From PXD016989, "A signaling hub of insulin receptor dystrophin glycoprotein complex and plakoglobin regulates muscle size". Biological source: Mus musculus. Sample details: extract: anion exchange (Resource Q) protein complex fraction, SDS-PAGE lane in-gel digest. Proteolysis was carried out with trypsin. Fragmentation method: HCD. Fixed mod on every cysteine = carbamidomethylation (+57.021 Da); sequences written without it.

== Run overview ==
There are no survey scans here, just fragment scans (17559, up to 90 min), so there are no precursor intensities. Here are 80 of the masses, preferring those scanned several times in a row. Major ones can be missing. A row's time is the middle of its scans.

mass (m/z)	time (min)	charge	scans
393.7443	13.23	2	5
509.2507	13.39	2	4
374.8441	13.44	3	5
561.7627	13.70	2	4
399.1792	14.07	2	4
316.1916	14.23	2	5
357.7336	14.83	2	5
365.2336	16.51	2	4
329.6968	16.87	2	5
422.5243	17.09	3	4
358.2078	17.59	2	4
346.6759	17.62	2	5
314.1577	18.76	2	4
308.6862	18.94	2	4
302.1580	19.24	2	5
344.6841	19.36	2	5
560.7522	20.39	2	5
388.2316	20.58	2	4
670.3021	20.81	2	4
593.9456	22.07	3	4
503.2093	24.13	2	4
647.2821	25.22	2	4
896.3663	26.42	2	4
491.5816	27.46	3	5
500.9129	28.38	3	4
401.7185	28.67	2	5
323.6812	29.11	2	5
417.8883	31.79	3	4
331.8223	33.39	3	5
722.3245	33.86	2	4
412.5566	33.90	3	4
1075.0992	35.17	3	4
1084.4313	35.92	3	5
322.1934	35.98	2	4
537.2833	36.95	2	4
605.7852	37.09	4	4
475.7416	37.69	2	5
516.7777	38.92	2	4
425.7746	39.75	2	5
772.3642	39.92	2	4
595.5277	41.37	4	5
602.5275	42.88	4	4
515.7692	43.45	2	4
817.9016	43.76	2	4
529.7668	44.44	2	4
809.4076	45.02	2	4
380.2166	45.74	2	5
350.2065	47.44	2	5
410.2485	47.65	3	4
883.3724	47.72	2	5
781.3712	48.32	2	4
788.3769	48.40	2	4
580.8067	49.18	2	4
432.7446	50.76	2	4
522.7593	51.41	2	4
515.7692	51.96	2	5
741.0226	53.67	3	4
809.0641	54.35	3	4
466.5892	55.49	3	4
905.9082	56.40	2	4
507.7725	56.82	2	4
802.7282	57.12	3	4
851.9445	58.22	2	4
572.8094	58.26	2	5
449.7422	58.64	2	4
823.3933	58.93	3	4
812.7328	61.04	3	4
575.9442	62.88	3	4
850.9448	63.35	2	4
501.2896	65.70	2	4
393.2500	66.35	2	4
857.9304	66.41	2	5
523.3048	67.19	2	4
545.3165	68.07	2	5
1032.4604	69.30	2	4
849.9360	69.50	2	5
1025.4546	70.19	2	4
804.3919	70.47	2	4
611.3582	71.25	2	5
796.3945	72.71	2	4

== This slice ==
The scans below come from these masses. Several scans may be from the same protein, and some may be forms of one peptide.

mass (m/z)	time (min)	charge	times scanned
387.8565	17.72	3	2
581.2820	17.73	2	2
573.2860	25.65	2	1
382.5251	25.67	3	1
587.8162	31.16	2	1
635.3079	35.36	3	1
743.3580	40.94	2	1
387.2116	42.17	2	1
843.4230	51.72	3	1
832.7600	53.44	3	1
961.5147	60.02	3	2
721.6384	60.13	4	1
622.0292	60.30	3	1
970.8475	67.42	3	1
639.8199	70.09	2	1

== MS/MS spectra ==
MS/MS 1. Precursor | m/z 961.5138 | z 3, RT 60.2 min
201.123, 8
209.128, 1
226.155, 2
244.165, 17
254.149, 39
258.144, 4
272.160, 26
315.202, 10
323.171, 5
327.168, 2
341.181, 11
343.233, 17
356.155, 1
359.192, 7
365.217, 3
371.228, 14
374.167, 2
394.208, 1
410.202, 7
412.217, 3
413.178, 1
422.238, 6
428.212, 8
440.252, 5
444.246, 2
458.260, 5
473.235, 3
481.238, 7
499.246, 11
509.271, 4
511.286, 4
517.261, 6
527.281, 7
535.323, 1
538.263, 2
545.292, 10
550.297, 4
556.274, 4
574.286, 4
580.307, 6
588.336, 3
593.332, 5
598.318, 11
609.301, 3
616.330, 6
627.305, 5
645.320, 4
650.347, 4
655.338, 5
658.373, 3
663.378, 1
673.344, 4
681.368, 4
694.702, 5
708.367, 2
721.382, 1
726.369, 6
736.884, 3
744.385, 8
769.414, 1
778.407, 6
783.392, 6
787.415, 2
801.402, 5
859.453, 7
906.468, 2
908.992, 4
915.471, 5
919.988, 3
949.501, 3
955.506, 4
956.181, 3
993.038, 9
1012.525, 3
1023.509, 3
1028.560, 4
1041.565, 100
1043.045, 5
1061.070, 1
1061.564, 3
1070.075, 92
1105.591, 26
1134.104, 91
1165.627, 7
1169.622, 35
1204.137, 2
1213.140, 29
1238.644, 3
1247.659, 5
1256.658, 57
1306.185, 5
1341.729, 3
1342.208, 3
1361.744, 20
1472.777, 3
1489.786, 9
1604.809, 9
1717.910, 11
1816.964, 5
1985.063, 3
Ranking:
* VTAVSSAGAGPPAVLDQPVHIQEITEAPK (0.99)
Protein: Myosin-binding protein H (Mybph, P70402)
Annotation: 201.123 -> b2; 226.155 -> y2-H2O; 244.165 -> y2; 254.149 -> b3-H2O; 258.144 -> internal AVS; 272.160 -> b3; 315.202 -> y3; 323.171 -> internal AGPP; 343.233 -> a4; 359.192 -> internal TAVS; 365.217 -> internal PPAV; 371.228 -> b4; 394.208 -> y7^2+; 440.252 -> b5-H2O; 444.246 -> y4; 458.260 -> b5; 527.281 -> b6-H2O; 545.292 -> b6; 588.336 -> a7; 593.332 -> internal PPAVLD; 598.318 -> b7-H2O; 616.330 -> b7; 655.338 -> b8-H2O; 658.373 -> y6; 673.344 -> b8; 681.368 -> y12^2+; 726.369 -> b9-H2O; 736.884 -> y13-NH3^2+; 744.385 -> b9; 769.414 -> y7-H2O; 783.392 -> b10-H2O; 787.415 -> y7; 801.402 -> b10; 859.453 -> y15^2+; 908.992 -> y16^2+; 915.471 -> y8; 955.506 -> precursor-H2O^3+; 993.038 -> y18^2+; 1028.560 -> y9; 1041.565 -> y19^2+; 1061.070 -> y20-H2O^2+; 1061.564 -> y20-NH3^2+; 1070.075 -> y20^2+; 1105.591 -> y21^2+; 1134.104 -> y22^2+; 1165.627 -> b14; 1169.622 -> b24^2+; 1204.137 -> y24-H2O^2+; 1213.140 -> y24^2+; 1247.659 -> y11-NH3; 1256.658 -> y25^2+; 1306.185 -> y26^2+; 1361.744 -> y12; 1472.777 -> y13-NH3; 1489.786 -> y13; 1604.809 -> y14; 1717.910 -> b19; 1816.964 -> y16; 1985.063 -> y18

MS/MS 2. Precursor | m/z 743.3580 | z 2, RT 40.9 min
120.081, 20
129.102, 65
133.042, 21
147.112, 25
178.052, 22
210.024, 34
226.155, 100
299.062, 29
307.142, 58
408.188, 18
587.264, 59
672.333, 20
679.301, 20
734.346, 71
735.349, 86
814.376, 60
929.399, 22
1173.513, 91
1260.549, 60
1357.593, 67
Ranking:
* KPSPFDSGVYTCK (0.99)
Protein: Myosin-binding protein H (Mybph, P70402)
Annotation: 120.081 -> Imm-F; 129.102 -> y1-H2O; 133.042 -> Imm-C(cam); 147.112 -> y1; 226.155 -> b2; 307.142 -> y2; 408.188 -> y3; 587.264 -> y10^2+; 672.333 -> b6; 679.301 -> y12^2+; 734.346 -> precursor-H2O^2+; 814.376 -> y7; 929.399 -> y8; 1173.513 -> y10; 1260.549 -> y11; 1357.593 -> y12

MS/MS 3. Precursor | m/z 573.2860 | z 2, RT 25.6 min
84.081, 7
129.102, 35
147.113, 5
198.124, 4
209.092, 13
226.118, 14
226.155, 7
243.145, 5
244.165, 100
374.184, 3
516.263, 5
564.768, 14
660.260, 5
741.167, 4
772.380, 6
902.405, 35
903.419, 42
Ranking:
* NKMDIQGDPK (0.99)
Protein: Myosin-binding protein H (Mybph, P70402)
Annotation: 84.081 -> Imm-K-NH3; 129.102 -> y1-H2O; 147.113 -> y1; 226.118 -> b2-NH3; 226.155 -> y2-H2O; 243.145 -> b2; 244.165 -> y2; 374.184 -> b3; 516.263 -> y9^2+; 564.768 -> precursor-NH3^2+; 772.380 -> y7; 902.405 -> b8; 903.419 -> y8

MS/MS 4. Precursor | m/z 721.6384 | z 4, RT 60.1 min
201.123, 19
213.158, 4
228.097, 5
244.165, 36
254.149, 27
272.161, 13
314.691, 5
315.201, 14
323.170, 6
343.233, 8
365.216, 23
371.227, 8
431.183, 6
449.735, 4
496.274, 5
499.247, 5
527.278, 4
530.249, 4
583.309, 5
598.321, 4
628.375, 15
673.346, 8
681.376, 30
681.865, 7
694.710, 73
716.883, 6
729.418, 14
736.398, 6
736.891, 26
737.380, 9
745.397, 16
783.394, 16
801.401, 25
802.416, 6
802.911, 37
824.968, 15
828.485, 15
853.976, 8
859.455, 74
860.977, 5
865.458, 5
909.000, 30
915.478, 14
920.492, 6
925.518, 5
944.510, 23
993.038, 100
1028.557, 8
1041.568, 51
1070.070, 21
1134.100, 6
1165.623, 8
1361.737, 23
Ranking:
* VTAVSSAGAGPPAVLDQPVHIQEITEAPK picked at isotope +1 (0.99)
Protein: Myosin-binding protein H (Mybph, P70402)
Annotation: 201.123 -> b2; 213.158 -> internal VL; 244.165 -> y2; 254.149 -> b3-H2O; 272.161 -> b3; 315.201 -> y3; 323.170 -> internal AGPP; 343.233 -> a4; 365.216 -> internal PPAV; 371.227 -> b4; 449.735 -> y8-NH3^2+; 496.274 -> internal PAVLD; 527.278 -> b6-H2O; 583.309 -> y10^2+; 598.321 -> b7-H2O; 673.346 -> b8; 681.376 -> y12^2+; 694.710 -> y19^3+; 716.883 -> precursor-H2O^4+; 736.398 -> y13-H2O^2+; 736.891 -> y13-NH3^2+; 745.397 -> y13^2+; 783.394 -> b10-H2O; 801.401 -> b10; 802.911 -> y14^2+; 859.455 -> y15^2+; 909.000 -> y16^2+; 915.478 -> y8; 944.510 -> y17^2+; 993.038 -> y18^2+; 1028.557 -> y9; 1041.568 -> y19^2+; 1070.070 -> y20^2+; 1134.100 -> y22^2+; 1165.623 -> b14; 1361.737 -> y12

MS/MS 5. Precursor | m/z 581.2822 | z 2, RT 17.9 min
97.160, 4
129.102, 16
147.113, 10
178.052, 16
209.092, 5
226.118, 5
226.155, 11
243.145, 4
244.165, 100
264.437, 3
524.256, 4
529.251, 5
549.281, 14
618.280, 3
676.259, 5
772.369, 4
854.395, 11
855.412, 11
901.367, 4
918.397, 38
Relative to scan 3, this peptide measures about 15.99 Da heavier. Recurring here: scan 3's b2, y1 and y2. Moved by the same mass, divided by the ion's charge: that scan's b8 to 918.397, y9^2+ to 524.256.
Ranking:
* NKM[Oxidation]DIQGDPK (0.99)
Protein: Myosin-binding protein H (Mybph, P70402)
Annotation: 129.102 -> y1-H2O; 147.113 -> y1; 226.118 -> b2-NH3; 226.155 -> y2-H2O; 243.145 -> b2; 244.165 -> y2; 524.256 -> y9^2+; 549.281 -> precursor-CH4SO^2+; 854.395 -> b8-CH4SO; 901.367 -> b8-NH3; 918.397 -> b8

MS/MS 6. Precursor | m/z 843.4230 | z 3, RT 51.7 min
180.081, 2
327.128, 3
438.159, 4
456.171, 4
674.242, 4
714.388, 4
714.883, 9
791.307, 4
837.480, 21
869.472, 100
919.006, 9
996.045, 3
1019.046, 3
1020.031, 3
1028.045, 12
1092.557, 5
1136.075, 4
Ranking:
* EGASEW[Dioxidation]VPVNPRPVM[Oxidation]VTQQTVR (0.35)
Protein: Myosin-binding protein H (Mybph, P70402), if the peptide is right
Annotation: 327.128 -> b4-H2O; 456.171 -> b5-H2O; 674.242 -> b6-H2O; 714.388 -> y12^2+; 791.307 -> b7; 869.472 -> y15^2+; 919.006 -> y16^2+; 996.045 -> y17-CH4SO^2+; 1019.046 -> y17-H2O^2+; 1028.045 -> y17^2+; 1092.557 -> y18^2+; 1136.075 -> y19^2+

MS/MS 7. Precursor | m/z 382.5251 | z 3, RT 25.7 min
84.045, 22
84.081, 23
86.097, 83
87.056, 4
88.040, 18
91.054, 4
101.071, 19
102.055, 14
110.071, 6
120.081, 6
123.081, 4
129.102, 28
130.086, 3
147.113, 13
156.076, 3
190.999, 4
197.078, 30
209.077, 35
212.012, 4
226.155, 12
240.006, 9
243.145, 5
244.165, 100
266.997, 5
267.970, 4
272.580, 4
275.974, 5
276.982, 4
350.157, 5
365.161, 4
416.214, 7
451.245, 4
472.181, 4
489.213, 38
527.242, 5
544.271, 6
The same neutral mass as scan 3, in a different charge state and at about the same time. Recurring here: that scan's b2, y1 and y2.
Ranking:
* NKMDIQGDPK (0.99)
Protein: Myosin-binding protein H (Mybph, P70402)
Annotation: 84.045 -> Imm-Q-NH3; 84.081 -> Imm-K-NH3; 86.097 -> Imm-L/I; 87.056 -> a1; 88.040 -> Imm-D; 101.071 -> Imm-Q; 129.102 -> y1-H2O; 130.086 -> y1-NH3; 147.113 -> y1; 226.155 -> y2-H2O; 243.145 -> b2; 244.165 -> y2; 416.214 -> y4; 472.181 -> b4-NH3; 489.213 -> b4; 527.242 -> y5-NH3; 544.271 -> y5

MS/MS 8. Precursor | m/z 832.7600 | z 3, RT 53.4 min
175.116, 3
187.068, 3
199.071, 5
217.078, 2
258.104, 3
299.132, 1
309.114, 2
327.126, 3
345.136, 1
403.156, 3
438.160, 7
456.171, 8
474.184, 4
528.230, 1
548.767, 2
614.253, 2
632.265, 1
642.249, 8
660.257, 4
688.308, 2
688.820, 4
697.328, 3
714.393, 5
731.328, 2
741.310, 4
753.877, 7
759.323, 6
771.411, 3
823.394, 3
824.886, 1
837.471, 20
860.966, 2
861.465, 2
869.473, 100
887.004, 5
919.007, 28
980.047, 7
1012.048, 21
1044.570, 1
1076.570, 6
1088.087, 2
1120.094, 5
Ranking:
* EGASEWVPVNPRPVM[Oxidation]VTQQTVR (0.90)
Protein: Myosin-binding protein H (Mybph, P70402)
Annotation: 175.116 -> y1; 187.068 -> b2; 258.104 -> b3; 327.126 -> b4-H2O; 345.136 -> b4; 456.171 -> b5-H2O; 474.184 -> b5; 632.265 -> a6; 642.249 -> b6-H2O; 660.257 -> b6; 714.393 -> y12^2+; 731.328 -> a7; 741.310 -> b7-H2O; 759.323 -> b7; 771.411 -> y13^2+; 824.886 -> b15-NH3^2+; 837.471 -> y15-CH4SO^2+; 860.966 -> y15-NH3^2+; 861.465 -> y15-NH3^2+ 13C; 869.473 -> y15^2+; 887.004 -> y16-CH4SO^2+; 919.007 -> y16^2+; 980.047 -> y17-CH4SO^2+; 1012.048 -> y17^2+; 1044.570 -> y18-CH4SO^2+; 1076.570 -> y18^2+; 1088.087 -> y19-CH4SO^2+; 1120.094 -> y19^2+

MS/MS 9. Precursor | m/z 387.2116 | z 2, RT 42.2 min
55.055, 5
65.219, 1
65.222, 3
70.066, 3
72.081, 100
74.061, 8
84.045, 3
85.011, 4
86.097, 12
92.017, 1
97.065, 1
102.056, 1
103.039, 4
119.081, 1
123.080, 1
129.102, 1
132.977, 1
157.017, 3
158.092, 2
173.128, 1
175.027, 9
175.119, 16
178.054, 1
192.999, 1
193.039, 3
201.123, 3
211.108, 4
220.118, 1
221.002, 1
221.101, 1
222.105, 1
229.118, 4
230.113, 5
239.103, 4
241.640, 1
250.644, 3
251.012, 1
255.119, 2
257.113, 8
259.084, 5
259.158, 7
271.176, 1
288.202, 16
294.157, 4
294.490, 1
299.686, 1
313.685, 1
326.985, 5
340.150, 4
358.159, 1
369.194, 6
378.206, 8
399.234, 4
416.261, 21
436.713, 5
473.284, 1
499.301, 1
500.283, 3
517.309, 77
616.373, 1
Ranking:
* [Formyl]-EVTGALR (0.85)
Protein: Olfactory receptor MOR283-7 (Or2ag19, Q9EPF5)
Annotation: 72.081 -> Imm-V; 74.061 -> Imm-T; 84.045 -> Imm-E-H2O; 86.097 -> Imm-L/I; 102.056 -> Imm-E; 158.092 -> y1-NH3; 173.128 -> internal VT-CO; 175.119 -> y1; 201.123 -> internal VT; 229.118 -> a2; 230.113 -> internal TGA; 239.103 -> b2-H2O; 250.644 -> y5-NH3^2+; 257.113 -> b2; 259.158 -> y5^2+; 271.176 -> y2-NH3; 288.202 -> y2; 299.686 -> y6-H2O^2+; 340.150 -> b3-H2O; 358.159 -> b3; 378.206 -> precursor-H2O^2+; 399.234 -> y4-NH3; 416.261 -> y4; 499.301 -> y5-H2O; 500.283 -> y5-NH3; 517.309 -> y5; 616.373 -> y6

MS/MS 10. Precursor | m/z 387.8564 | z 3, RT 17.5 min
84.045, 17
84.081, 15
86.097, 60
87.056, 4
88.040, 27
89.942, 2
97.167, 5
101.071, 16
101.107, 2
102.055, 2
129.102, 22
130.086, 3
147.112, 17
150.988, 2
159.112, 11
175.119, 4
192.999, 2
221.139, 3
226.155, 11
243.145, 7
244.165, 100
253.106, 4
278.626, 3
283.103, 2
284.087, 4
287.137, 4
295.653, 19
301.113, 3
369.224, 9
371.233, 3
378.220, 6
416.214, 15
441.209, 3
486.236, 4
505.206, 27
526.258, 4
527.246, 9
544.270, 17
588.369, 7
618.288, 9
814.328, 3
Same neutral mass as scan 5, in a different charge state and at about the same time. Shared peaks include scan 5's b2, y1 and y2.
Ranking:
* NKM[Oxidation]DIQGDPK (0.99)
Protein: Myosin-binding protein H (Mybph, P70402)
Annotation: 84.045 -> Imm-Q-NH3; 84.081 -> Imm-K-NH3; 86.097 -> Imm-L/I; 87.056 -> a1; 88.040 -> Imm-D; 101.071 -> Imm-Q; 101.107 -> Imm-K; 129.102 -> y1-H2O; 130.086 -> y1-NH3; 147.112 -> y1; 226.155 -> y2-H2O; 243.145 -> b2; 244.165 -> y2; 253.106 -> b4^2+; 301.113 -> internal QGD; 416.214 -> y4; 441.209 -> b4-CH4SO; 505.206 -> b4; 526.258 -> y5-H2O; 527.246 -> y5-NH3; 544.270 -> y5; 618.288 -> b5

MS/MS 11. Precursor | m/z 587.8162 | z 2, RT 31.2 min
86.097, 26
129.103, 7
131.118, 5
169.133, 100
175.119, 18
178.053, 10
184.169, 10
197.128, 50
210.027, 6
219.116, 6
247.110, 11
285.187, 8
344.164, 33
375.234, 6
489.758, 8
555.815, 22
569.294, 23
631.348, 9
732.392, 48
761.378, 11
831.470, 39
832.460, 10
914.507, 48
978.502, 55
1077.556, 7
Ranking:
* PVM[Oxidation]VTQQTVR (0.99)
Protein: Myosin-binding protein H (Mybph, P70402)
Annotation: 169.133 -> a2; 175.119 -> y1; 197.128 -> b2; 219.116 -> internal VM[Oxidation]-CO; 247.110 -> internal VM[Oxidation]; 344.164 -> b3; 375.234 -> y3; 489.758 -> y8^2+; 555.815 -> precursor-CH4SO^2+; 631.348 -> y5; 732.392 -> y6; 831.470 -> y7; 914.507 -> y8-CH4SO; 978.502 -> y8; 1077.556 -> y9

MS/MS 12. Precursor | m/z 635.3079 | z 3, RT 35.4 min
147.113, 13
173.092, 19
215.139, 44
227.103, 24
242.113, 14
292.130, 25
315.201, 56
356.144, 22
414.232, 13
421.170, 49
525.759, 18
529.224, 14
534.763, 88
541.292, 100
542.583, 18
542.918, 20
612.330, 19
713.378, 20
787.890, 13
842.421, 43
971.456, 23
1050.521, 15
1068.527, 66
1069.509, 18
Ranking:
* ATSEASVSTPEETAPEPAK picked at isotope +2 (0.99)
Protein: Myosin-binding protein H (Mybph, P70402)
Annotation: 147.113 -> y1; 173.092 -> b2; 227.103 -> internal PE; 242.113 -> b3-H2O; 315.201 -> y3; 356.144 -> internal PEE; 525.759 -> y10-H2O^2+; 529.224 -> b6-H2O; 534.763 -> y10^2+; 541.292 -> y5; 612.330 -> y6; 713.378 -> y7; 842.421 -> y8; 971.456 -> y9; 1050.521 -> y10-H2O; 1068.527 -> y10

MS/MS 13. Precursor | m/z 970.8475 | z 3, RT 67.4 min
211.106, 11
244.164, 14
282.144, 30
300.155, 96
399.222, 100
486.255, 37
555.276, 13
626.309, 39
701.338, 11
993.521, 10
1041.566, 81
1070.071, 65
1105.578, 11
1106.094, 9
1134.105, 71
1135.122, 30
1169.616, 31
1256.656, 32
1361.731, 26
Ranking:
* [Formyl]-VTAVSSAGAGPPAVLDQPVHIQEITEAPK (0.40)
Protein: Myosin-binding protein H (Mybph, P70402), if the peptide is right
Annotation: 211.106 -> b2-H2O; 244.164 -> y2; 282.144 -> b3-H2O; 300.155 -> b3; 399.222 -> b4; 486.255 -> b5; 555.276 -> b6-H2O; 626.309 -> b7-H2O; 701.338 -> b8; 1041.566 -> y19^2+; 1070.071 -> y20^2+; 1105.578 -> y21^2+; 1134.105 -> y22^2+; 1169.616 -> y23^2+; 1256.656 -> y25^2+; 1361.731 -> y12

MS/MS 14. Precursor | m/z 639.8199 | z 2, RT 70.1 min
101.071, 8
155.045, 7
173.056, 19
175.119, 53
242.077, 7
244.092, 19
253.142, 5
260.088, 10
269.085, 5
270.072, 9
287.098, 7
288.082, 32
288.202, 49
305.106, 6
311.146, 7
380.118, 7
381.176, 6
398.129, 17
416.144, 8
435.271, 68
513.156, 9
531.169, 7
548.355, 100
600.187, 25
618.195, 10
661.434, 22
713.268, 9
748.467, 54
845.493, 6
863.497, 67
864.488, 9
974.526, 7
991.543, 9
Ranking:
* [Formyl]-SGDQDSILFIR (0.85)
* S[Formyl]GDQDSILFIR (0.05)
Same sequence; the site is what is uncertain.
Protein: Myosin-binding protein H (Mybph, P70402)
Annotation for the first candidate: 101.071 -> Imm-Q; 155.045 -> b2-H2O; 173.056 -> b2; 175.119 -> y1; 244.092 -> internal DQ; 260.088 -> a3; 270.072 -> b3-H2O; 288.082 -> b3; 288.202 -> y2; 398.129 -> b4-H2O; 416.144 -> b4; 435.271 -> y3; 513.156 -> b5-H2O; 531.169 -> b5; 548.355 -> y4; 600.187 -> b6-H2O; 618.195 -> b6; 661.434 -> y5; 713.268 -> b7-H2O; 748.467 -> y6; 845.493 -> y7-H2O; 863.497 -> y7; 974.526 -> y8-NH3; 991.543 -> y8

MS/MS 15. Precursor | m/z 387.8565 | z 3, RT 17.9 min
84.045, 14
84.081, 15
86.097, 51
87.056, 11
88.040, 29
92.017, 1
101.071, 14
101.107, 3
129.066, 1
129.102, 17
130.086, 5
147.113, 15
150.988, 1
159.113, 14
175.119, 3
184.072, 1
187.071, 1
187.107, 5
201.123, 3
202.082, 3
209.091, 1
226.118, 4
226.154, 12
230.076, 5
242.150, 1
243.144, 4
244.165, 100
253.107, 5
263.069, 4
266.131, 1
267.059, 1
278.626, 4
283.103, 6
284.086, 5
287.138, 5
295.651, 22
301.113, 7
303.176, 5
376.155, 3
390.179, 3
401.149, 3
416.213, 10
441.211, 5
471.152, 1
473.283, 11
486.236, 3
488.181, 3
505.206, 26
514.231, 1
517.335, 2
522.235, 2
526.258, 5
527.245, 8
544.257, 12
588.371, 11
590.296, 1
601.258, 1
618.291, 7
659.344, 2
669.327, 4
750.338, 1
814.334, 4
Same precursor as scan 10 and at about the same time. The peaks in common include that scan's b2, b4, b4^2+, b5, y1, y2 and y4.
Ranking:
* NKM[Oxidation]DIQGDPK (0.99)
Protein: Myosin-binding protein H (Mybph, P70402)
Annotation: 84.045 -> Imm-Q-NH3; 84.081 -> Imm-K-NH3; 86.097 -> Imm-L/I; 87.056 -> a1; 88.040 -> Imm-D; 101.071 -> Imm-Q; 101.107 -> Imm-K; 129.102 -> y1-H2O; 130.086 -> y1-NH3; 147.113 -> y1; 226.118 -> b2-NH3; 226.154 -> y2-H2O; 242.150 -> internal IQ; 243.144 -> b2; 244.165 -> y2; 253.107 -> b4^2+; 263.069 -> internal M[Oxidation]D; 301.113 -> internal QGD; 376.155 -> internal M[Oxidation]DI; 390.179 -> b3; 416.213 -> y4; 441.211 -> b4-CH4SO; 488.181 -> b4-NH3; 505.206 -> b4; 526.258 -> y5-H2O; 527.245 -> y5-NH3; 590.296 -> a5; 601.258 -> b5-NH3; 618.291 -> b5

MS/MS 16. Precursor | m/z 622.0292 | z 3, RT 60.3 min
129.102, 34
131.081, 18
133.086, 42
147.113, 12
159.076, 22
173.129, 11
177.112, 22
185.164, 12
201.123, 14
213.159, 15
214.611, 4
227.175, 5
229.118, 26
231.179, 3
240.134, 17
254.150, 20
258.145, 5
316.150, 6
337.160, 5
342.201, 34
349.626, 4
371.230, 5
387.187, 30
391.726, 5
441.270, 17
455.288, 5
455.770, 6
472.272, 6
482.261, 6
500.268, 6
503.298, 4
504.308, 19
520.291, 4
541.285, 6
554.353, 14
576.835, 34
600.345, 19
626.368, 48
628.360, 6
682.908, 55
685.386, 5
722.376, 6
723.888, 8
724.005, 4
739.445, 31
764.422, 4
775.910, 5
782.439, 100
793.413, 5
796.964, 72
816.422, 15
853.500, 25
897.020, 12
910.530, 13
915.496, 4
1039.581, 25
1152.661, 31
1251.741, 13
Ranking:
* ASIDILVIEKPGPPSSIK (0.99)
Protein: Myosin-binding protein H (Mybph, P70402)
Annotation: 129.102 -> y1-H2O; 131.081 -> a2; 147.113 -> y1; 159.076 -> b2; 173.129 -> internal SI-CO; 185.164 -> internal LV-CO; 201.123 -> internal SI; 213.159 -> internal LV; 227.175 -> internal IL; 229.118 -> internal ID; 240.134 -> internal EK-H2O; 254.150 -> b3-H2O; 258.145 -> internal EK; 316.150 -> internal SID; 342.201 -> internal IDI; 371.230 -> internal IEK; 387.187 -> b4; 391.726 -> y8^2+; 441.270 -> internal DILV; 455.288 -> internal IDIL; 455.770 -> y9^2+; 472.272 -> a5; 482.261 -> b5-H2O; 500.268 -> b5; 520.291 -> y10^2+; 576.835 -> y11^2+; 626.368 -> y12^2+; 628.360 -> y6; 682.908 -> y13^2+; 685.386 -> y7; 739.445 -> y14^2+; 764.422 -> y8-H2O; 782.439 -> y8; 796.964 -> y15^2+; 853.500 -> y16^2+; 897.020 -> y17^2+; 910.530 -> y9; 1039.581 -> y10; 1152.661 -> y11; 1251.741 -> y12

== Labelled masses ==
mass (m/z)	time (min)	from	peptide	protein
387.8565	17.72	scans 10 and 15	NKM[Oxidation]DIQGDPK	Mybph
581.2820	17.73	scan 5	NKM[Oxidation]DIQGDPK	Mybph
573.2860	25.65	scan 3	NKMDIQGDPK	Mybph
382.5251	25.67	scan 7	NKMDIQGDPK	Mybph
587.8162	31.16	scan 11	PVM[Oxidation]VTQQTVR	Mybph
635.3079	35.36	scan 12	ATSEASVSTPEETAPEPAK picked at isotope +2	Mybph
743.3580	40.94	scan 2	KPSPFDSGVYTCK	Mybph
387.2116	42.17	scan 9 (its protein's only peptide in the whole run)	[Formyl]-EVTGALR	Or2ag19 (rests on one peptide)
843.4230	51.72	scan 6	EGASEW[Dioxidation]VPVNPRPVM[Oxidation]VTQQTVR (only a guess)	Mybph, if the peptide is right
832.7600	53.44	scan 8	EGASEWVPVNPRPVM[Oxidation]VTQQTVR	Mybph
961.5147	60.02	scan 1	VTAVSSAGAGPPAVLDQPVHIQEITEAPK	Mybph
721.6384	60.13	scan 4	VTAVSSAGAGPPAVLDQPVHIQEITEAPK picked at isotope +1	Mybph
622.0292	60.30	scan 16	ASIDILVIEKPGPPSSIK	Mybph
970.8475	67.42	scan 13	[Formyl]-VTAVSSAGAGPPAVLDQPVHIQEITEAPK (only a guess)	Mybph, if the peptide is right
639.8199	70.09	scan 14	[Formyl]-SGDQDSILFIR (site uncertain)	Mybph

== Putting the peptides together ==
- Scans 1, 2, 3, 4, 5, 7, 8, 10, 11, 12, 14, 15 and 16: 8 peptides of Myosin-binding protein H (Mybph, P70402). These scans cover residues 5-23, 118-139, 151-179, 230-240, 263-280, 424-433 and 449-461 of its 483 residues. Scans 6 and 13 may belong here too.